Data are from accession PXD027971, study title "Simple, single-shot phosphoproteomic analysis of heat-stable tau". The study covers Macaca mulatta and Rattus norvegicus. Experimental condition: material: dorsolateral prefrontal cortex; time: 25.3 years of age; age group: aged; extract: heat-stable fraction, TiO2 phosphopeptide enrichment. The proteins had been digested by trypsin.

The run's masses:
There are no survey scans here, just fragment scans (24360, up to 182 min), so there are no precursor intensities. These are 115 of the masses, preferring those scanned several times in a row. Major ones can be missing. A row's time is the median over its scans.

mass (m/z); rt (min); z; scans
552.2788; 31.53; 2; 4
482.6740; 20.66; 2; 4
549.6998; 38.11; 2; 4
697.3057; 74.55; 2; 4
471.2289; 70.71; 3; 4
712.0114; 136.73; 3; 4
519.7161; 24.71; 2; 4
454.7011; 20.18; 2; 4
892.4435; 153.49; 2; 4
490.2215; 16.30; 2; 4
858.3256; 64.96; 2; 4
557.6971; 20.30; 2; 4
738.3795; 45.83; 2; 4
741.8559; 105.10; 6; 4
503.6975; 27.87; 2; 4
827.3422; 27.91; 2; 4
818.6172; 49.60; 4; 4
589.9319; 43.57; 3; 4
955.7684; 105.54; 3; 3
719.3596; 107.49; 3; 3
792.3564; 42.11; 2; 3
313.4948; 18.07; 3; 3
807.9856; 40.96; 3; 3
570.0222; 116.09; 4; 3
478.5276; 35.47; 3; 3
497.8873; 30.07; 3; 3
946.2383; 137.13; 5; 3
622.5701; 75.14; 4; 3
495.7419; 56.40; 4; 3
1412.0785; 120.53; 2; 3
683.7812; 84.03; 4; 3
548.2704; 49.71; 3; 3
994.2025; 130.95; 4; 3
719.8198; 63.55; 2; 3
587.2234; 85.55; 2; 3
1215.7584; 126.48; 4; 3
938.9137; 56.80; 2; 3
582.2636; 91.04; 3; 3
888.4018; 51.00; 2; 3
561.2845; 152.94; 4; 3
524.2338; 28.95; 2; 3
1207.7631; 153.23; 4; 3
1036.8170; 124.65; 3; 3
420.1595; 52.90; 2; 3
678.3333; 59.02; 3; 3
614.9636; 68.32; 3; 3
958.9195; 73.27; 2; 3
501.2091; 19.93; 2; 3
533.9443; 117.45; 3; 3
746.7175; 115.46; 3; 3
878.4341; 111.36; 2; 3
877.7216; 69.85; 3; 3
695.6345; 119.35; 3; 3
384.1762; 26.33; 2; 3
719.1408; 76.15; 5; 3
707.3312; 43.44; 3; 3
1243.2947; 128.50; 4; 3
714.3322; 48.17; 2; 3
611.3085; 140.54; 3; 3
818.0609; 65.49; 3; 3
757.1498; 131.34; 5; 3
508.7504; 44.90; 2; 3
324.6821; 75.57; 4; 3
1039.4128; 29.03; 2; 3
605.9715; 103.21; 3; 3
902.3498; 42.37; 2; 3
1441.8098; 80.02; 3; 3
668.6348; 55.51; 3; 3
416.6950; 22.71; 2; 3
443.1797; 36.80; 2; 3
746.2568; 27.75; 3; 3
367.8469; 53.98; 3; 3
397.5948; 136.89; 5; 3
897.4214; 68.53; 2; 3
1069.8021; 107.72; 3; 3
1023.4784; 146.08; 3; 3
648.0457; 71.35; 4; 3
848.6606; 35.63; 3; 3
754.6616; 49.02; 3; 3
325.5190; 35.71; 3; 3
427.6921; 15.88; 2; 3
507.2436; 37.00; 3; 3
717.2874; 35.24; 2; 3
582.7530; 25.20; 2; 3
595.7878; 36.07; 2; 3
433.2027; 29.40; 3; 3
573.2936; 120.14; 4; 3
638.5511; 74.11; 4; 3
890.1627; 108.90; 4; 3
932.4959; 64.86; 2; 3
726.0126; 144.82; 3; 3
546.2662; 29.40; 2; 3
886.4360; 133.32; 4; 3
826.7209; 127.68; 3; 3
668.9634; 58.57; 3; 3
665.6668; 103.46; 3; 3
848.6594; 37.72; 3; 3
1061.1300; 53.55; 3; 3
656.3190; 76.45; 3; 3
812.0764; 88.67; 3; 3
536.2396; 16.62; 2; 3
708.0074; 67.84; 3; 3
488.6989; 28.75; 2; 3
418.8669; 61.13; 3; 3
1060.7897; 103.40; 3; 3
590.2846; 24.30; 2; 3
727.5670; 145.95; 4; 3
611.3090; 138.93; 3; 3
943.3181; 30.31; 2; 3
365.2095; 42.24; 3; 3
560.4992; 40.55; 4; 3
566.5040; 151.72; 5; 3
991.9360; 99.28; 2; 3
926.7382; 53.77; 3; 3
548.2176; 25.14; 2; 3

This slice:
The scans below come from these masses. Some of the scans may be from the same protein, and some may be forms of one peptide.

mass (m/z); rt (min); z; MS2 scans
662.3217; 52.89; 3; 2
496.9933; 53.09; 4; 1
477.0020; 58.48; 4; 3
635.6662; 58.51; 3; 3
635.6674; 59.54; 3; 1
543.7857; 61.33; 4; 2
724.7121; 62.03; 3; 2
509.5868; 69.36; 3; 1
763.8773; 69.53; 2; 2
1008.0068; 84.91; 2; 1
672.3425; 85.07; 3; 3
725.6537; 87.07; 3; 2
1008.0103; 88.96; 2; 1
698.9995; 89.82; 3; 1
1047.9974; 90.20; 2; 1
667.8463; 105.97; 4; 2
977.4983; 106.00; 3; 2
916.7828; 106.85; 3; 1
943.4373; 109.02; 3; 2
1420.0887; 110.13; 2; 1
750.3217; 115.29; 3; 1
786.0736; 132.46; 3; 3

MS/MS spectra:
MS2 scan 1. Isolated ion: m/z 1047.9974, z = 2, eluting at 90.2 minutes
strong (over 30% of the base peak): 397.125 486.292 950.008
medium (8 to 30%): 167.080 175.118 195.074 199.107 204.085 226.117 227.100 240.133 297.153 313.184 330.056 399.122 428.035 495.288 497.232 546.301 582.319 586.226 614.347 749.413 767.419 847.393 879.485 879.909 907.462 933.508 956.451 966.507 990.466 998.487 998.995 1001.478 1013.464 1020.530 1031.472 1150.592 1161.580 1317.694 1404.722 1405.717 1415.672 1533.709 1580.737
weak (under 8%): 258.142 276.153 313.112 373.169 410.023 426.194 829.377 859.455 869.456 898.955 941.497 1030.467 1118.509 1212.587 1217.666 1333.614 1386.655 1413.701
Hits:
1. LS(ph)PSKSPSLSPSPPS(ph)PLEK (50%)
2. LSPS(ph)KSPSLSPSPPS(ph)PLEK (30%)
3. LSPSKS(ph)PSLSPSPPS(ph)PLEK (10%)
Too few site-determining ions to place the modification firmly.
Marked peaks, taking the likeliest candidate: 258.14 = y2-H2O; 276.15 = y2; 313.18 = internal PSK; 486.29 = y4; 495.29 = b5-H3PO4; 582.32 = b6-H3PO4; 749.41 = y7-H3PO4; 829.38 = y7-H2O; 847.39 = y7; 879.49 = b9-H3PO4; 898.96 = y17-H2O(2+); 933.51 = y9-H3PO4; 966.51 = b10-H3PO4; 999.00 = parent-H3PO4(2+); 1013.46 = y9-H2O; 1020.53 = y10-H3PO4; 1031.47 = y9; 1118.51 = y10; 1150.59 = b12-H3PO4; 1317.69 = y13-H3PO4; 1404.72 = y14-H3PO4; 1405.72 = y14-H3PO4 13C; 1415.67 = y13

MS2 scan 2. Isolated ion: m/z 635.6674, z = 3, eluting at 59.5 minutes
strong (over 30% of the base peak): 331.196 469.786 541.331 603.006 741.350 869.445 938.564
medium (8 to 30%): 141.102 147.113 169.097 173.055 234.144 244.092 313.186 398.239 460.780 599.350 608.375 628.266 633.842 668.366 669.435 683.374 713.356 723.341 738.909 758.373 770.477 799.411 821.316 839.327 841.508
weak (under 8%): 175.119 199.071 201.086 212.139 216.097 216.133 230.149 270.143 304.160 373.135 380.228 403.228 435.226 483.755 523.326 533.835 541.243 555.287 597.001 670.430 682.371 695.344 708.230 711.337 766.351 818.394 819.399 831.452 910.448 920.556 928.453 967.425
Hits:
1. ADS(ph)RESLKPATKPLPSK (90%)
2. ADSRES(ph)LKPATKPLPSK (5%)
Too few site-determining ions to place the modification firmly.
Marked peaks, taking the likeliest candidate: 141.10 = internal PA-CO; 147.11 = y1; 169.10 = internal PA; 212.14 = internal TK-H2O; 216.13 = y2-H2O; 230.15 = internal TK; 234.14 = y2; 270.14 = internal PAT; 313.19 = y3-H2O; 331.20 = y3; 398.24 = internal KPAT; 435.23 = b8-H3PO4(2+); 460.78 = y9-H2O(2+); 469.79 = y9(2+); 483.76 = b9-H3PO4(2+); 523.33 = y5-H2O; 533.84 = y10(2+); 541.33 = y5; 603.01 = parent-H3PO4(3+); 608.38 = internal PATKPL; 628.27 = b6-H3PO4; 633.84 = b12-H3PO4(2+); 669.44 = y6; 682.37 = b13-H3PO4(2+); 708.23 = b6-H2O; 738.91 = b14-H3PO4(2+); 741.35 = b7-H3PO4; 770.48 = y7; 821.32 = b7-H2O; 839.33 = b7; 841.51 = y8; 869.45 = b8-H3PO4; 920.56 = y9-H2O; 938.56 = y9; 967.43 = b8

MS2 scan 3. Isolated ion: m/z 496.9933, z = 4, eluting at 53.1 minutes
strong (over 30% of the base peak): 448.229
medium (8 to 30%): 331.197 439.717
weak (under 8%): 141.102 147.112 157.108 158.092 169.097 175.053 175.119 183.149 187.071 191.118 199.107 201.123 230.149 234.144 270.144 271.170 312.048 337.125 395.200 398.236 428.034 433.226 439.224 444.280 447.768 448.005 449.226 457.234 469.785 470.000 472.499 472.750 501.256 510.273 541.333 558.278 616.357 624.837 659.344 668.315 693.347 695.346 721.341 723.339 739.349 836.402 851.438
Against scan 2, this peptide measures about 79.96 Da heavier. Recurring here: that scan's y1, y2, y3, y5 and y9(2+).
Hits:
1. ADS(ph)RES(ph)LKPATKPLPSK (75%)
2. ADS(ph)RESLKPAT(ph)KPLPSK (5%)
3. ADSRES(ph)LKPAT(ph)KPLPSK (5%)
Too few site-determining ions to place the modification firmly.
Marked peaks, taking the likeliest candidate: 147.11 = y1; 187.07 = b2; 234.14 = y2; 271.17 = y5(2+); 331.20 = y3; 444.28 = y4; 469.79 = y9(2+); 472.50 = parent-H3PO4(4+); 472.75 = parent-H3PO4(4+) 13C; 541.33 = y5

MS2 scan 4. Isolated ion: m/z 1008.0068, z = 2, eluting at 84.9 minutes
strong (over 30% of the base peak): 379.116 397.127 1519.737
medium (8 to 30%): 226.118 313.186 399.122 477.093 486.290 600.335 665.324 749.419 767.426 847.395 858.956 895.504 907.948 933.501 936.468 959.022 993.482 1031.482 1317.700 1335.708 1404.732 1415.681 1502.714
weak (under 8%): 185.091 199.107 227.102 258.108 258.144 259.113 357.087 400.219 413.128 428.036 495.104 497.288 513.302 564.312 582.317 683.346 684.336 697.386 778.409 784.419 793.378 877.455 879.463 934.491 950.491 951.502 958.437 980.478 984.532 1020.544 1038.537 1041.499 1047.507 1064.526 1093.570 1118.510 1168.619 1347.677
Hits:
1. LSPSKSPSLSPSPPS(ph)PLEK (95%)
Marked peaks: 258.14 = y2-H2O; 313.19 = internal PSK; 400.22 = internal SPSK; 486.29 = y4; 513.30 = b5; 600.34 = b6; 697.39 = b7; 749.42 = y7-H3PO4; 784.42 = b8; 847.40 = y7; 858.96 = y17-H3PO4(2+); 907.95 = y17(2+); 933.50 = y9-H3PO4; 959.02 = parent-H3PO4(2+); 984.53 = b10; 1031.48 = y9; 1118.51 = y10; 1168.62 = b12; 1317.70 = y13-H3PO4; 1404.73 = y14-H3PO4; 1415.68 = y13; 1502.71 = y14

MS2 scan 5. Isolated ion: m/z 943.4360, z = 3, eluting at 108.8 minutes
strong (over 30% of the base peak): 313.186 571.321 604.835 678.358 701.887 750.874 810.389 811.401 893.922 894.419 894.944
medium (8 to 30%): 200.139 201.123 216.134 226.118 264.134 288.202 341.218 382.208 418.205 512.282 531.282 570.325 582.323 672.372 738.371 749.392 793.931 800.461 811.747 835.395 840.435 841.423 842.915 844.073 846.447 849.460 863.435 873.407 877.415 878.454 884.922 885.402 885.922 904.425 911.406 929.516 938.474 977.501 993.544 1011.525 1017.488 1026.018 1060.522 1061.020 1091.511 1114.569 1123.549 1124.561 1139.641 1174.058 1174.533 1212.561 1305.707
Hits:
1. LSPSKS(ph)PSLS(ph)PSPPS(ph)PLEKTPLGER (65%)
2. LSPS(ph)KSPSLS(ph)PSPPS(ph)PLEKTPLGER (20%)
3. LSPSKS(ph)PS(ph)LSPSPPS(ph)PLEKTPLGER (5%)
4. LS(ph)PSKSPSLS(ph)PSPPS(ph)PLEKTPLGER (5%)
Too few site-determining ions to place the modification firmly.
Marked peaks, taking the likeliest candidate: 201.12 = b2; 313.19 = internal PSK; 570.33 = y10(2+); 571.32 = y5; 582.32 = b6-H3PO4; 604.84 = y11-H3PO4(2+); 672.37 = y6; 701.89 = y13-H3PO4(2+); 750.87 = y13(2+); 793.93 = y15-H3PO4(2+); 800.46 = y7; 842.92 = y15(2+); 877.42 = y16-H3PO4(2+); 929.52 = y8; 977.50 = y18-H3PO4(2+); 1026.02 = y19-H3PO4(2+); 1139.64 = y10; 1305.71 = y12-H3PO4

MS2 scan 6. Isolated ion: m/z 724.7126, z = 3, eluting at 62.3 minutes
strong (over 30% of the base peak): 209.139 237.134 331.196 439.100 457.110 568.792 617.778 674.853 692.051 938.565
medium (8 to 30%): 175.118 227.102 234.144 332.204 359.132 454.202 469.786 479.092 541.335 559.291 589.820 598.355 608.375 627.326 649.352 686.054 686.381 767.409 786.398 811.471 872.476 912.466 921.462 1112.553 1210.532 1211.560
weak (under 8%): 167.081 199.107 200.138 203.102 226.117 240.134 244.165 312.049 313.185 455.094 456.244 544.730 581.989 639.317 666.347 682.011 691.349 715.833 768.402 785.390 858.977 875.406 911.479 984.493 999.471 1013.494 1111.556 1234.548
Hits:
1. (pyro)-QRADSRES(ph)LKPATKPLPSK (45%)
2. (pyro)-QRADS(ph)RESLKPATKPLPSK (40%)
Too few site-determining ions to place the modification firmly.
Marked peaks, taking the likeliest candidate: 234.14 = y2; 313.19 = y3-H2O; 331.20 = y3; 454.20 = b4; 469.79 = y9(2+); 541.34 = y5; 544.73 = b9-H2O(2+); 568.79 = b10-H3PO4(2+); 608.38 = internal PATKPL; 617.78 = b10(2+); 692.05 = parent-H3PO4(3+); 767.41 = b14-H3PO4(2+); 872.48 = b16-H3PO4(2+); 912.47 = b16-H2O(2+); 921.46 = b16(2+); 938.57 = y9; 1013.49 = b18(2+); 1234.55 = b10

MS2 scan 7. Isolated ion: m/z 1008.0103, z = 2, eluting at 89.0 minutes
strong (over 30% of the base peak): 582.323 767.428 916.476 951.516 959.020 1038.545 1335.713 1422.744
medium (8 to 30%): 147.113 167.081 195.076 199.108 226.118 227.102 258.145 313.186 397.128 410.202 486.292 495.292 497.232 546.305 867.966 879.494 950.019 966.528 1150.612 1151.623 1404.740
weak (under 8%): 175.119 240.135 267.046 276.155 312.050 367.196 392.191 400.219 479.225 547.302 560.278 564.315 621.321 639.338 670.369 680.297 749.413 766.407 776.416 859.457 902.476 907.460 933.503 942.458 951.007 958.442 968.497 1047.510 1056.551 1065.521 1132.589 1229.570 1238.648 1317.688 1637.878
Hits:
1. LS(ph)PSKSPSLSPSPPSPLEK (99%)
Marked peaks: 147.11 = y1; 258.15 = y2-H2O; 276.16 = y2; 313.19 = internal PSK; 367.20 = b4-H3PO4; 400.22 = internal PSKS; 486.29 = y4; 495.29 = b5-H3PO4; 582.32 = b6-H3PO4; 621.32 = internal PPSPLE; 670.37 = y6; 680.30 = b6; 749.41 = y7-H2O; 766.41 = b8-H3PO4; 767.43 = y7; 859.46 = y17-NH3(2+); 867.97 = y17(2+); 879.49 = b9-H3PO4; 902.48 = y18-H3PO4(2+); 933.50 = y9-H2O; 942.46 = y18-H2O(2+); 951.52 = y9; 959.02 = parent-H3PO4(2+); 966.53 = b10-H3PO4; 1038.55 = y10; 1150.61 = b12-H3PO4; 1151.62 = y11; 1335.71 = y13; 1404.74 = y14-H2O; 1422.74 = y14; 1637.88 = y16

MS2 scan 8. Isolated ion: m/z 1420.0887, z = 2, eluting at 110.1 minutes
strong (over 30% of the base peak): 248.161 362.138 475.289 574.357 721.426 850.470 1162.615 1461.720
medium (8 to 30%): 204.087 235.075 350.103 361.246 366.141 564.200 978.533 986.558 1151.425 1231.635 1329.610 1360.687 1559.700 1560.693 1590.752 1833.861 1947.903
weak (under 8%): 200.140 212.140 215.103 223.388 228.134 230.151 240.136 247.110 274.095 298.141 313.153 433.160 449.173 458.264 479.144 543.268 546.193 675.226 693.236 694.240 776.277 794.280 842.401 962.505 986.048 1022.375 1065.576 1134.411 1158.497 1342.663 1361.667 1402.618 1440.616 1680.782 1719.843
Hits:
1. DVM(ox)SDETNNEETES(ph)PSQEFVNITK (90%)
Marked peaks: 200.14 = internal NI-CO; 215.10 = b2; 228.13 = internal NI; 230.15 = y2-H2O; 235.08 = internal M(ox)S; 247.11 = internal VM(ox); 248.16 = y2; 298.14 = b3-CH4SO; 313.15 = internal PSQ; 350.10 = internal M(ox)SD; 361.25 = y3; 362.14 = b3; 433.16 = internal SDET; 449.17 = b4; 458.26 = y4-NH3; 475.29 = y4; 479.14 = internal M(ox)SDE; 546.19 = b5-H2O; 564.20 = b5; 574.36 = y5; 675.23 = b6-H2O; 693.24 = b6; 721.43 = y6; 776.28 = b7-H2O; 850.47 = y7; 978.53 = y8; 1022.38 = b9; 1151.43 = b10; 1162.62 = y10; 1231.64 = y11-H3PO4; 1329.61 = y11; 1360.69 = y12-H3PO4; 1461.72 = y13-H3PO4; 1559.70 = y13; 1560.69 = y13 13C; 1833.86 = y16-H3PO4; 1947.90 = y17-H3PO4

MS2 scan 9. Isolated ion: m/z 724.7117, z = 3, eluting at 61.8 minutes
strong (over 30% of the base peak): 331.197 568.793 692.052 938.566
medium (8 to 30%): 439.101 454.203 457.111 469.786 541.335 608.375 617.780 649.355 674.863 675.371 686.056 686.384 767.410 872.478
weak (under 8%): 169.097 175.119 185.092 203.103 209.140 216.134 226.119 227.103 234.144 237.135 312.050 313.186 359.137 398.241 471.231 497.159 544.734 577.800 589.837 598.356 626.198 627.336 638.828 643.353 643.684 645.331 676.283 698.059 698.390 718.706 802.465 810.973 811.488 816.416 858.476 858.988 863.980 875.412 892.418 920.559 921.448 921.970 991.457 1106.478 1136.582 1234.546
Against scan 2, this peptide measures about 267.13 Da heavier. The peaks in common include scan 2's y2, y3, y5, y9 and y9(2+). Shifted by that mass: that scan's b8 to 1234.55 (b10 here).
Hits:
1. (pyro)-QRADSRES(ph)LKPATKPLPSK (50%)
2. (pyro)-QRADS(ph)RESLKPATKPLPSK (40%)
Too few site-determining ions to place the modification firmly.
Marked peaks, taking the likeliest candidate: 169.10 = internal PA; 185.09 = internal PS; 216.13 = y2-H2O; 234.14 = y2; 313.19 = y3-H2O; 331.20 = y3; 398.24 = internal KPAT; 454.20 = b4; 469.79 = y9(2+); 541.34 = y5; 568.79 = b10-H3PO4(2+); 608.38 = internal PATKPL; 617.78 = b10(2+); 692.05 = parent-H3PO4(3+); 718.71 = parent-H2O(3+); 767.41 = b14-H3PO4(2+); 810.97 = y15-H3PO4(2+); 872.48 = b16-H3PO4(2+); 920.56 = y9-H2O; 938.57 = y9; 1136.58 = b10-H3PO4; 1234.55 = b10

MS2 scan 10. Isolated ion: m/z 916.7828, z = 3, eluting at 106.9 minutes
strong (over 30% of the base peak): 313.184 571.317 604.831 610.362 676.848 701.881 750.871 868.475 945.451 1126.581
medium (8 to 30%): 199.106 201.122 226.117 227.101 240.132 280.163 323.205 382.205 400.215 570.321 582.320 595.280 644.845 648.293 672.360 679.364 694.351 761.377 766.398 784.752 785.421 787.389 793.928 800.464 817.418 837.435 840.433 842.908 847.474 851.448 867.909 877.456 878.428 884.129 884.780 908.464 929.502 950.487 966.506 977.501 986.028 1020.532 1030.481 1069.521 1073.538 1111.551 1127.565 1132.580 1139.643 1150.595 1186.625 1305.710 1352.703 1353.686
Hits:
1. LSPSKS(ph)PSLSPSPPS(ph)PLEKTPLGER (95%)
Marked peaks: 201.12 = b2; 280.16 = b3-H2O; 313.18 = internal PSK; 400.22 = internal SPSK; 570.32 = y10(2+); 571.32 = y5; 582.32 = b6-H3PO4; 604.83 = y11-H3PO4(2+); 672.36 = y6; 679.36 = b7-H3PO4; 701.88 = y13-H3PO4(2+); 750.87 = y13(2+); 766.40 = b8-H3PO4; 793.93 = y15-H3PO4(2+); 800.46 = y7; 837.44 = y16-H3PO4(2+); 842.91 = y15(2+); 884.13 = parent-H3PO4(3+); 929.50 = y8; 966.51 = b10-H3PO4; 986.03 = y19-H3PO4(2+); 1030.48 = b19-NH3(2+); 1069.52 = y20-H3PO4(2+); 1139.64 = y10; 1150.60 = b12-H3PO4; 1305.71 = y12-H3PO4

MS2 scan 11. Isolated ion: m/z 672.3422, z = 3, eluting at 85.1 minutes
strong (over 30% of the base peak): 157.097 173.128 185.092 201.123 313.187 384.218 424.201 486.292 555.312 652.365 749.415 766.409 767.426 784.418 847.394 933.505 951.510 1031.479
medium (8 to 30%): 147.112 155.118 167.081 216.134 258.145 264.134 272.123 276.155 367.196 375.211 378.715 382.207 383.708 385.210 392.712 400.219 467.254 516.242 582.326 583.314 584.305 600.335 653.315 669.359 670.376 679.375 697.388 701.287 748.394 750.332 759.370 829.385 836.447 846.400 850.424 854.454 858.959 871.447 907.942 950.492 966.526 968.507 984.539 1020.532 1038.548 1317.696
The same neutral mass as scan 7, at another charge, but 4 min earlier. A modification may sit on another residue here, which would move the fragments between the two sites. The peaks in common include that scan's y1, y2 and y4.
Hits:
1. LSPSKSPSLSPSPPS(ph)PLEK (99%)
Marked peaks: 147.11 = y1; 157.10 = internal SP-CO; 167.08 = internal SP-H2O; 173.13 = a2; 185.09 = internal SP; 201.12 = b2; 216.13 = internal SK; 258.15 = y2-H2O; 272.12 = internal SPS; 276.16 = y2; 313.19 = internal PSK; 367.20 = b4-H2O; 375.21 = y7-H3PO4(2+); 383.71 = b8-H2O(2+); 385.21 = b4; 392.71 = b8(2+); 400.22 = internal SPSK; 424.20 = y7(2+); 467.25 = y9-H3PO4(2+); 486.29 = y4; 516.24 = y9(2+); 555.31 = y5-H3PO4; 582.33 = b6-H2O; 584.31 = internal PSKSPS; 600.34 = b6; 652.37 = y6-H3PO4; 679.38 = b7-H2O; 697.39 = b7; 701.29 = internal PPS(ph)PLE; 749.42 = y7-H3PO4; 766.41 = b8-H2O; 784.42 = b8; 829.39 = y7-H2O; 836.45 = y8-H3PO4; 847.39 = y7; 850.42 = y16-H2O(2+); 858.96 = y17-H3PO4(2+); 907.94 = y17(2+); 933.51 = y9-H3PO4; 966.53 = b10-H2O; 984.54 = b10; 1020.53 = y10-H3PO4; 1031.48 = y9; 1317.70 = y13-H3PO4

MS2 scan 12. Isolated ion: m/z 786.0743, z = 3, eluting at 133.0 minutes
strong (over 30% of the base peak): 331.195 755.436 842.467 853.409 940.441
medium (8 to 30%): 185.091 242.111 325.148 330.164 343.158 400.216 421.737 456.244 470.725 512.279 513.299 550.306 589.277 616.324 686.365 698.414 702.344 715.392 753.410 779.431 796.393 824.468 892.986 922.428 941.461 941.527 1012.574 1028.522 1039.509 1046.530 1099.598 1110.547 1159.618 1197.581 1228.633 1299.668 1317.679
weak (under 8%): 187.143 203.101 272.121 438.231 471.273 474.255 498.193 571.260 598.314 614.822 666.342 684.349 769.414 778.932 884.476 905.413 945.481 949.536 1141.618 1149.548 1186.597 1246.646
Hits:
1. ASTTLDIKDTISAVSGGKLS(ph)PSK (98%)
Marked peaks: 185.09 = internal PS; 203.10 = internal TT; 242.11 = b3-H2O; 330.16 = internal TLD; 331.20 = y3; 343.16 = b4-H2O; 400.22 = y4-H3PO4; 421.74 = y9-H3PO4(2+); 456.24 = b5-H2O; 470.73 = y9(2+); 471.27 = y10-H3PO4(2+); 474.26 = b5; 498.19 = y4; 513.30 = y5-H3PO4; 550.31 = y12-H3PO4(2+); 589.28 = b6; 614.82 = b12-H2O(2+); 684.35 = b7-H2O; 698.41 = y7-H3PO4; 753.41 = parent-H3PO4(3+); 755.44 = y8-H3PO4; 778.93 = y16-H3PO4(2+); 779.43 = y16-H3PO4(2+) 13C; 796.39 = y7; 842.47 = y9-H3PO4; 853.41 = y8; 892.99 = y18-H3PO4(2+); 922.43 = y9-H2O; 940.44 = y9; 941.53 = y10-H3PO4; 945.48 = b9; 949.54 = y19-H3PO4(2+); 1012.57 = y11-H3PO4; 1028.52 = b10-H2O; 1039.51 = y10; 1046.53 = b10; 1099.60 = y12-H3PO4; 1110.55 = y11; 1159.62 = b11; 1197.58 = y12; 1228.63 = b12-H2O; 1246.65 = b12; 1299.67 = b13-H2O; 1317.68 = b13

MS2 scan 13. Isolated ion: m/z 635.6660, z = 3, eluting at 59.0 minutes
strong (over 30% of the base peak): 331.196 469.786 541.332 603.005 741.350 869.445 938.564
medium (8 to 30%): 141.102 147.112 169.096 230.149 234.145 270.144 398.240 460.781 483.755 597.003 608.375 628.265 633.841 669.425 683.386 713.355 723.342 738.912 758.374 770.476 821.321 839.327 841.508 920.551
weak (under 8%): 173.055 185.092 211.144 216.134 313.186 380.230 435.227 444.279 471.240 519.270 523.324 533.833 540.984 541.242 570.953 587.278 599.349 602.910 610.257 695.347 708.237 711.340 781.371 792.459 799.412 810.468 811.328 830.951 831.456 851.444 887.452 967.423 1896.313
Same precursor as scan 2. Recurring here: scan 2's y3, y5, y6, y7, y8, y9, y9(2+) and y10(2+).
Hits:
1. ADS(ph)RESLKPATKPLPSK (95%)
2. ADSRES(ph)LKPATKPLPSK (5%)
Too few site-determining ions to place the modification firmly.
Marked peaks, taking the likeliest candidate: 141.10 = internal PA-CO; 147.11 = y1; 169.10 = internal PA; 185.09 = internal PS; 211.14 = internal PL; 216.13 = y2-H2O; 230.15 = internal TK; 234.15 = y2; 270.14 = internal PAT; 313.19 = y3-H2O; 331.20 = y3; 398.24 = internal KPAT; 435.23 = b8-H3PO4(2+); 444.28 = y4; 460.78 = y9-H2O(2+); 469.79 = y9(2+); 483.76 = b9-H3PO4(2+); 519.27 = b10-H3PO4(2+); 523.32 = y5-H2O; 533.83 = y10(2+); 541.33 = y5; 603.01 = parent-H3PO4(3+); 608.38 = internal PATKPL; 628.27 = b6-H3PO4; 633.84 = b12-H3PO4(2+); 669.43 = y6; 708.24 = b6-H2O; 738.91 = b14-H3PO4(2+); 741.35 = b7-H3PO4; 770.48 = y7; 811.33 = a7; 821.32 = b7-H2O; 830.95 = b16-H3PO4(2+); 831.46 = b16-H3PO4(2+) 13C; 839.33 = b7; 841.51 = y8; 851.44 = y15-NH3(2+); 869.45 = b8-H3PO4; 920.55 = y9-H2O; 938.56 = y9; 967.42 = b8

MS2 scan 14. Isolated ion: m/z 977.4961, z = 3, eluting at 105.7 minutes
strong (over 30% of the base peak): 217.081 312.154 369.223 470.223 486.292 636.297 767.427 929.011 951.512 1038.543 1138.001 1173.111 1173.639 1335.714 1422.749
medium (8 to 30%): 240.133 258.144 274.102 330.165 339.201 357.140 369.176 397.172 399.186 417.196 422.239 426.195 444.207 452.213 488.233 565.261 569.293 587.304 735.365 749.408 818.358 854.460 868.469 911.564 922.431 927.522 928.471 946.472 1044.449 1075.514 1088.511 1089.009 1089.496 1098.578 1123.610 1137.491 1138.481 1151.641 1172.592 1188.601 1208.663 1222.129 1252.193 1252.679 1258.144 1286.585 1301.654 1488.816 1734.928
Relative to scan 7, this peptide measures about 915.46 Da heavier. Recurring here: that scan's y4, y7, y9, y10, y13 and y14.
Hits:
1. DTISAVSGGKLS(ph)PSKSPSLSPSPPSPLEK (85%)
2. DTISAVS(ph)GGKLSPSKSPSLSPSPPSPLEK (10%)
Too few site-determining ions to place the modification firmly.
Marked peaks, taking the likeliest candidate: 217.08 = b2; 258.14 = y2-H2O; 312.15 = b3-H2O; 330.17 = b3; 369.18 = internal SPSP; 399.19 = b4-H2O; 417.20 = b4; 470.22 = b5-H2O; 486.29 = y4; 488.23 = b5; 569.29 = b6-H2O; 587.30 = b6; 767.43 = y7; 854.46 = y8; 951.51 = y9; 1038.54 = y10; 1098.58 = b12-H3PO4; 1123.61 = y23-H3PO4(2+); 1172.59 = y23(2+); 1208.66 = y25-H3PO4(2+); 1222.13 = y24(2+); 1335.71 = y13; 1422.75 = y14; 1734.93 = y17

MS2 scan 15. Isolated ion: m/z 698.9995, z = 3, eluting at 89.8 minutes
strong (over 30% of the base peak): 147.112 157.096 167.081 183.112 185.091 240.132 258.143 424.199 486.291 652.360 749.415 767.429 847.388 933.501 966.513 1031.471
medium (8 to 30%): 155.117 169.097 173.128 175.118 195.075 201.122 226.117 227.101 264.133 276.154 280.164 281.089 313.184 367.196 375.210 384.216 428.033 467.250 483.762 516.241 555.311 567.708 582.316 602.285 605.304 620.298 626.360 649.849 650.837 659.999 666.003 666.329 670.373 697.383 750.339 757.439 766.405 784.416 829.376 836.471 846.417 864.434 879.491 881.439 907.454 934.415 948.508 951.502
Against scan 7, this peptide measures about 79.97 Da heavier. Recurring here: that scan's y1, y2 and y4. Moved by the same mass: scan 7's y6 to 750.34, y7 to 847.39, y9 to 1031.47.
Hits:
1. LSPSKSPSLS(ph)PSPPS(ph)PLEK (80%)
2. LS(ph)PSKSPSLSPSPPS(ph)PLEK (5%)
3. LSPSKSPS(ph)LSPSPPS(ph)PLEK (5%)
4. LSPSKS(ph)PSLSPSPPS(ph)PLEK (5%)
Too few site-determining ions to place the modification firmly.
Marked peaks, taking the likeliest candidate: 147.11 = y1; 157.10 = internal SP-CO; 167.08 = internal SP-H2O; 173.13 = a2; 183.11 = b2-H2O; 185.09 = internal SP; 201.12 = b2; 258.14 = y2-H2O; 276.15 = y2; 280.16 = b3-H2O; 281.09 = internal LS(ph); 313.18 = internal PSK; 367.20 = b4-H2O; 375.21 = y7-H3PO4(2+); 424.20 = y7(2+); 467.25 = y9-H3PO4(2+); 483.76 = b10-H3PO4(2+); 486.29 = y4; 516.24 = y9(2+); 555.31 = y5-H3PO4; 582.32 = b6-H2O; 652.36 = y6-H3PO4; 666.33 = parent-H3PO4(3+); 697.38 = b7; 749.42 = y7-H3PO4; 750.34 = y6; 766.41 = b8-H2O; 784.42 = b8; 829.38 = y7-H2O; 847.39 = y7; 879.49 = b9-H2O; 933.50 = y9-H3PO4; 934.42 = y8; 966.51 = b10-H3PO4; 1031.47 = y9

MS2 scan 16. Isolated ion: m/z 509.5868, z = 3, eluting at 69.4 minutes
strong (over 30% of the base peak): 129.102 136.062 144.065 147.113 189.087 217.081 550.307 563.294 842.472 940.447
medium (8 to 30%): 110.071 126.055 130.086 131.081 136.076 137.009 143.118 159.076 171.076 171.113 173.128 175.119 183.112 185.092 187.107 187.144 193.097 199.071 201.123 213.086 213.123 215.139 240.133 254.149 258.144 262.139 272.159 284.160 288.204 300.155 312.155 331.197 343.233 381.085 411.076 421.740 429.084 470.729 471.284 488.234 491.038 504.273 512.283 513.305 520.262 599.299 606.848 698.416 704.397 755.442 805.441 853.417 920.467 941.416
Against scan 12, this peptide measures about 829.46 Da lighter. Shared peaks include scan 12's y3, y8, y9 and y9(2+).
Hits:
1. DTISAVSGGKLS(ph)PSK (98%)
Marked peaks: 129.10 = y1-H2O; 130.09 = y1-NH3; 131.08 = internal SA-CO; 143.12 = internal AV-CO; 147.11 = y1; 159.08 = internal SA; 171.11 = internal AV; 173.13 = internal IS-CO; 183.11 = internal IS-H2O; 185.09 = internal PS; 187.11 = internal VS; 187.14 = internal TI-CO; 189.09 = a2; 199.07 = b2-H2O; 201.12 = internal IS; 215.14 = internal TI; 217.08 = b2; 240.13 = internal SAV-H2O; 254.15 = internal ISA-H2O; 258.14 = internal SAV; 272.16 = internal ISA; 312.16 = b3-H2O; 331.20 = y3; 421.74 = y9-H3PO4(2+); 470.73 = y9(2+); 488.23 = b5; 513.31 = y5-H3PO4; 520.26 = y10(2+); 550.31 = y12-H3PO4(2+); 599.30 = y12(2+); 606.85 = y13-H3PO4(2+); 698.42 = y7-H3PO4; 755.44 = y8-H3PO4; 842.47 = y9-H3PO4; 853.42 = y8; 940.45 = y9

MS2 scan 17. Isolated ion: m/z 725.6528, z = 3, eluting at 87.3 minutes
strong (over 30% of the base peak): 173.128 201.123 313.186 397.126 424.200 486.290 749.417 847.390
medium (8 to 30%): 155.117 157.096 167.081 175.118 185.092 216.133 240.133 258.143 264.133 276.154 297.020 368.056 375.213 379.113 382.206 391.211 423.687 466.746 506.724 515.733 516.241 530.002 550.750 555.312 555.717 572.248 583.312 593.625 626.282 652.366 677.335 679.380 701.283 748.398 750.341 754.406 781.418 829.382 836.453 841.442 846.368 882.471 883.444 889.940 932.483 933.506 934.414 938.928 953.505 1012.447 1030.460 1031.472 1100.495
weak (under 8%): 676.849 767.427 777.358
Compared with scan 11, the neutral mass is about 159.93 Da heavier. The peaks in common include that scan's b2, y2, y4, y7, y7(2+), y9 and y9(2+).
Hits:
1. LSPSKS(ph)PSLS(ph)PSPPS(ph)PLEK (60%)
2. LSPSKS(ph)PS(ph)LSPSPPS(ph)PLEK (15%)
3. LSPS(ph)KSPSLS(ph)PSPPS(ph)PLEK (10%)
Too few site-determining ions to place the modification firmly.
Marked peaks, taking the likeliest candidate: 157.10 = internal SP-CO; 167.08 = internal SP-H2O; 173.13 = a2; 185.09 = internal SP; 201.12 = b2; 216.13 = internal SK; 258.14 = y2-H2O; 276.15 = y2; 313.19 = internal PSK; 375.21 = y7-H3PO4(2+); 423.69 = b8-H2O(2+); 424.20 = y7(2+); 486.29 = y4; 516.24 = y9(2+); 550.75 = y10-H3PO4(2+); 555.31 = y5-H3PO4; 572.25 = internal PPS(ph)PL; 652.37 = y6-H3PO4; 679.38 = b7-H3PO4; 701.28 = internal PPS(ph)PLE; 749.42 = y7-H3PO4; 750.34 = y6; 829.38 = y7-H2O; 836.45 = y8-H3PO4; 846.37 = b8-H2O; 847.39 = y7; 933.51 = y9-H3PO4; 938.93 = y17-H3PO4(2+); 1031.47 = y9; 1100.50 = y10-H3PO4

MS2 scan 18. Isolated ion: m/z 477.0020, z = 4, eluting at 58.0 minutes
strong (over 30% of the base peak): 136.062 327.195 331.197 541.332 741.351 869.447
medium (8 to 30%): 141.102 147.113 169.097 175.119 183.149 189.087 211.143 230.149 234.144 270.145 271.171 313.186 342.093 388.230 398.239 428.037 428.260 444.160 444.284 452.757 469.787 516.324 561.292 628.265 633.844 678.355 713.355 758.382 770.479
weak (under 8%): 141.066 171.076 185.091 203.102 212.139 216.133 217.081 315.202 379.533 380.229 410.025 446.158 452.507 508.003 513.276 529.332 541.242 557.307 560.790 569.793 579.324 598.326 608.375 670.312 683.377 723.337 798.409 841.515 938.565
Same neutral mass as scan 2, in a different charge state, but 2 min earlier. A modification may sit on another residue here, which would move the fragments between the two sites. The peaks in common include scan 2's y1, y2, y3, y5, y7, y8, y9 and y9(2+).
Hits:
1. ADSRES(ph)LKPATKPLPSK (55%)
2. ADS(ph)RESLKPATKPLPSK (45%)
Too few site-determining ions to place the modification firmly.
Marked peaks, taking the likeliest candidate: 141.10 = internal PA-CO; 147.11 = y1; 169.10 = internal PA; 183.15 = internal PL-CO; 185.09 = internal PS; 211.14 = internal PL; 212.14 = internal TK-H2O; 216.13 = y2-H2O; 230.15 = internal TK; 234.14 = y2; 270.15 = internal PAT; 271.17 = y5(2+); 313.19 = y3-H2O; 331.20 = y3; 398.24 = internal KPAT; 444.28 = y4; 452.51 = parent-H3PO4(4+); 452.76 = parent-H3PO4(4+) 13C; 469.79 = y9(2+); 541.24 = b5-H2O; 541.33 = y5; 569.79 = b11-H3PO4(2+); 608.38 = internal PATKPL; 628.27 = b6-H3PO4; 633.84 = b12-H3PO4(2+); 741.35 = b7-H3PO4; 770.48 = y7; 841.52 = y8; 869.45 = b8-H3PO4; 938.57 = y9

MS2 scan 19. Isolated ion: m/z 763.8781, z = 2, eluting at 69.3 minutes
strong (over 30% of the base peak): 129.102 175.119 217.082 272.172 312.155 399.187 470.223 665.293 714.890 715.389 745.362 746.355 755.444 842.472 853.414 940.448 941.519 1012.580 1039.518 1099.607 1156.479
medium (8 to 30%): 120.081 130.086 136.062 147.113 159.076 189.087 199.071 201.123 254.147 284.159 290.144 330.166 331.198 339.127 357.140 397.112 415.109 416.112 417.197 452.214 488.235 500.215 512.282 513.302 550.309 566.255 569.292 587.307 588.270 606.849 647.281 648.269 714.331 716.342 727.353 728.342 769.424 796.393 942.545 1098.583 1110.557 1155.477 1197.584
The same neutral mass as scan 16, in a different charge state and at about the same time. Shared peaks include that scan's b2, b5, y1, y3, y8 and y9.
Hits:
1. DTISAVSGGKLS(ph)PSK (98%)
Marked peaks: 129.10 = y1-H2O; 130.09 = y1-NH3; 147.11 = y1; 159.08 = internal SA; 189.09 = a2; 199.07 = b2-H2O; 201.12 = internal IS; 217.08 = b2; 312.16 = b3-H2O; 330.17 = b3; 331.20 = y3; 399.19 = b4-H2O; 417.20 = b4; 470.22 = b5-H2O; 488.24 = b5; 513.30 = y5-H3PO4; 550.31 = y12-H3PO4(2+); 569.29 = b6-H2O; 587.31 = b6; 606.85 = y13-H3PO4(2+); 714.89 = parent-H3PO4(2+); 715.39 = parent-H3PO4(2+) 13C; 755.44 = y8-H3PO4; 796.39 = y7; 842.47 = y9-H3PO4; 853.41 = y8; 940.45 = y9; 1012.58 = y11-H3PO4; 1039.52 = y10; 1098.58 = b12-H3PO4; 1099.61 = y12-H3PO4; 1110.56 = y11; 1197.58 = y12

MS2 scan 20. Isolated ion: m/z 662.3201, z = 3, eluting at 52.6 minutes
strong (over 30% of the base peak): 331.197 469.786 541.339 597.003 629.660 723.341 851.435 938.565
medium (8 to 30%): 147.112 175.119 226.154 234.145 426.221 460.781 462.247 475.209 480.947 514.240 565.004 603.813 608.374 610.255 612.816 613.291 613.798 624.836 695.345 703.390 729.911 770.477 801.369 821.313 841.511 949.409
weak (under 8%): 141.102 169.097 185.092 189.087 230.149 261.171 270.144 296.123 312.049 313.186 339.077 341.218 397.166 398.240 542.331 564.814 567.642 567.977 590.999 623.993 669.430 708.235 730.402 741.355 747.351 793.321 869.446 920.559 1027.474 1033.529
Against scan 2, the neutral mass is about 79.96 Da heavier. The peaks in common include that scan's y2, y3, y5, y6, y7, y8, y9 and y9(2+).
Hits:
1. ADS(ph)RES(ph)LKPATKPLPSK (99%)
Marked peaks: 141.10 = internal PA-CO; 147.11 = y1; 169.10 = internal PA; 185.09 = internal PS; 226.15 = internal KP; 230.15 = internal TK; 234.15 = y2; 270.14 = internal PAT; 313.19 = y3-H2O; 331.20 = y3; 398.24 = internal KPAT; 460.78 = y9-H2O(2+); 469.79 = y9(2+); 475.21 = b8-H3PO4(2+); 541.34 = y5; 608.37 = internal PATKPL; 629.66 = parent-H3PO4(3+); 669.43 = y6; 708.24 = b6-H3PO4; 770.48 = y7; 821.31 = b7-H3PO4; 841.51 = y8; 920.56 = y9-H2O; 938.57 = y9; 949.41 = b8-H3PO4

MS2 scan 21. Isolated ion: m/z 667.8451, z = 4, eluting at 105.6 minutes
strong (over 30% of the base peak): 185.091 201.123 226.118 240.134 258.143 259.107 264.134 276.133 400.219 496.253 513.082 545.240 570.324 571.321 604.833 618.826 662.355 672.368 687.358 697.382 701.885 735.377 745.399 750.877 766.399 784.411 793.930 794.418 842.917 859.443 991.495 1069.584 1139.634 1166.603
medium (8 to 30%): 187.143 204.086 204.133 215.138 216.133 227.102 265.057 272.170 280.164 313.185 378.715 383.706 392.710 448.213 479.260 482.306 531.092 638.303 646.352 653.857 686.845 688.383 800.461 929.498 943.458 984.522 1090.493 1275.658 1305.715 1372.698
Against scan 10, this peptide measures about 79.98 Da lighter. Shared peaks include scan 10's y5, y6, y7, y8, y10, y10(2+), y13(2+) and y15(2+).
Hits:
1. LSPSKSPSLSPSPPS(ph)PLEKTPLGER (99%)
Marked peaks: 185.09 = internal SP; 201.12 = b2; 216.13 = internal SK; 240.13 = internal EK-H2O; 258.14 = internal EK; 265.06 = internal PS(ph); 280.16 = b3-H2O; 313.19 = internal PSK; 383.71 = b8-H2O(2+); 392.71 = b8(2+); 400.22 = internal SPSK; 570.32 = y10(2+); 571.32 = y5; 604.83 = y11-H3PO4(2+); 672.37 = y6; 697.38 = b7; 701.89 = y13-H3PO4(2+); 745.40 = y14-H3PO4(2+); 750.88 = y13(2+); 766.40 = b8-H2O; 784.41 = b8; 793.93 = y15-H3PO4(2+); 800.46 = y7; 842.92 = y15(2+); 929.50 = y8; 984.52 = b10; 1139.63 = y10; 1305.72 = y12-H3PO4

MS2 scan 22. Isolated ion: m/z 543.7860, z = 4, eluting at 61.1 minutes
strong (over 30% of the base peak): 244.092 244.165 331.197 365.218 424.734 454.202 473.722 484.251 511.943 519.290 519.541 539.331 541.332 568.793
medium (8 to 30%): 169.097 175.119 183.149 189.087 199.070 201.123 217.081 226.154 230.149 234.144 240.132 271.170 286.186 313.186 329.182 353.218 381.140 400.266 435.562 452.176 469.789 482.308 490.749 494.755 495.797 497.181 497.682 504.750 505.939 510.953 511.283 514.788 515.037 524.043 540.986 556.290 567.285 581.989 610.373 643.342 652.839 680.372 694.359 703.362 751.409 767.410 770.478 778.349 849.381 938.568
Relative to scan 20, this peptide measures about 187.18 Da heavier. The peaks in common include scan 20's y2, y3, y5, y7, y9 and y9(2+).
Hits:
1. (pyro)-QRADSRES(ph)LKPATKPLPSK (50%)
2. (pyro)-QRADS(ph)RESLKPATKPLPSK (40%)
Too few site-determining ions to place the modification firmly.
Marked peaks, taking the likeliest candidate: 234.14 = y2; 271.17 = y5(2+); 313.19 = y3-H2O; 331.20 = y3; 454.20 = b4; 469.79 = y9(2+); 504.75 = b9-H3PO4(2+); 519.29 = parent-H3PO4(4+); 519.54 = parent-H3PO4(4+) 13C; 541.33 = y5; 568.79 = b10-H3PO4(2+); 652.84 = b12-H3PO4(2+); 703.36 = b13-H3PO4(2+); 767.41 = b14-H3PO4(2+); 770.48 = y7; 938.57 = y9

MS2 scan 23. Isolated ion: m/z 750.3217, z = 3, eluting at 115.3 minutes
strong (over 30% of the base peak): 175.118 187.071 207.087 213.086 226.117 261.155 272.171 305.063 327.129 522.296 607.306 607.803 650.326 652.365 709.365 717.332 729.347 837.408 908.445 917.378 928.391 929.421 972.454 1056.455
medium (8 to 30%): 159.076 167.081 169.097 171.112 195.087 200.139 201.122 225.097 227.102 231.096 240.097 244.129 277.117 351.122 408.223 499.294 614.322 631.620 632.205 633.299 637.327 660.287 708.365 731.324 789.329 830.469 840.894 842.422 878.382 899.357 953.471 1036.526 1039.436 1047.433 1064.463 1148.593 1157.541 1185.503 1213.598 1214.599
Hits:
1. HS(ph)PTEYEESAKAEADAYIR with an M+2 precursor (85%)
2. HSPT(ph)EYEESAKAEADAYIR with an M+2 precursor (10%)
Too few site-determining ions to place the modification firmly.
Marked peaks, taking the likeliest candidate: 175.12 = y1; 207.09 = b2-H3PO4; 305.06 = b2; 522.30 = y4; 632.21 = b5; 637.33 = y5; 708.37 = y6; 709.37 = y6 13C; 837.41 = y7; 908.45 = y8

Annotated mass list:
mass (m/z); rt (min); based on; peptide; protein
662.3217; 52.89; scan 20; ADS(ph)RES(ph)LKPATKPLPSK; Microtubule-associated protein 1B (G7MU92)
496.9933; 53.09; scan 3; ADS(ph)RES(ph)LKPATKPLPSK (site uncertain); Microtubule-associated protein 1B (G7MU92)
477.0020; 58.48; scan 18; ADSRES(ph)LKPATKPLPSK (site uncertain); Microtubule-associated protein 1B (G7MU92)
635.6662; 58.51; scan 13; ADS(ph)RESLKPATKPLPSK (site uncertain); Microtubule-associated protein 1B (G7MU92)
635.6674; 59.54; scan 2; ADS(ph)RESLKPATKPLPSK (site uncertain); Microtubule-associated protein 1B (G7MU92)
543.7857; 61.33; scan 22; (pyro)-QRADSRES(ph)LKPATKPLPSK (site uncertain); Microtubule-associated protein 1B (G7MU92)
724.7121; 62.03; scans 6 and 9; (pyro)-QRADSRES(ph)LKPATKPLPSK (site uncertain); Microtubule-associated protein 1B (G7MU92)
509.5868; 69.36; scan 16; DTISAVSGGKLS(ph)PSK; Microtubule-associated protein 1B (G7MU92)
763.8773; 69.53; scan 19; DTISAVSGGKLS(ph)PSK; Microtubule-associated protein 1B (G7MU92)
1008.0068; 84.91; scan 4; LSPSKSPSLSPSPPS(ph)PLEK; Microtubule-associated protein 1B (G7MU92)
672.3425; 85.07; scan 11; LSPSKSPSLSPSPPS(ph)PLEK; Microtubule-associated protein 1B (G7MU92)
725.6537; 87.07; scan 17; LSPSKS(ph)PSLS(ph)PSPPS(ph)PLEK (site uncertain); Microtubule-associated protein 1B (G7MU92)
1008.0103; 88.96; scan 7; LS(ph)PSKSPSLSPSPPSPLEK; Microtubule-associated protein 1B (G7MU92)
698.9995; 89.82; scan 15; LSPSKSPSLS(ph)PSPPS(ph)PLEK (site uncertain); Microtubule-associated protein 1B (G7MU92)
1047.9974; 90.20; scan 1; LS(ph)PSKSPSLSPSPPS(ph)PLEK (site uncertain); Microtubule-associated protein 1B (G7MU92)
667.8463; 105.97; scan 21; LSPSKSPSLSPSPPS(ph)PLEKTPLGER; Microtubule-associated protein 1B (G7MU92)
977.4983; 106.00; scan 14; DTISAVSGGKLS(ph)PSKSPSLSPSPPSPLEK (site uncertain); Microtubule-associated protein 1B (G7MU92)
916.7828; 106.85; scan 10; LSPSKS(ph)PSLSPSPPS(ph)PLEKTPLGER; Microtubule-associated protein 1B (G7MU92)
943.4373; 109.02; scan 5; LSPSKS(ph)PSLS(ph)PSPPS(ph)PLEKTPLGER (site uncertain); Microtubule-associated protein 1B (G7MU92)
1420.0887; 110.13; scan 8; DVM(ox)SDETNNEETES(ph)PSQEFVNITK; Microtubule-associated protein 1B (G7MU92)
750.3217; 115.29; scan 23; HS(ph)PTEYEESAKAEADAYIR with an M+2 precursor (site uncertain); Microtubule-associated protein 1B (G7MU92)
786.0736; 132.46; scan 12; ASTTLDIKDTISAVSGGKLS(ph)PSK; Microtubule-associated protein 1B (G7MU92)

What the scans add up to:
- Scans 1, 2, 3, 4, 5, 6, 7, 8, 9, 10, 11, 12, 13, 14, 15, 16, 17, 18, 19, 20, 21, 22 and 23: 9 peptides of Microtubule-associated protein 1B (EGK_16567, G7MU92). These scans cover residues 537-555, 969-987, 1141-1164 and 1233-1275 of its 2468 residues.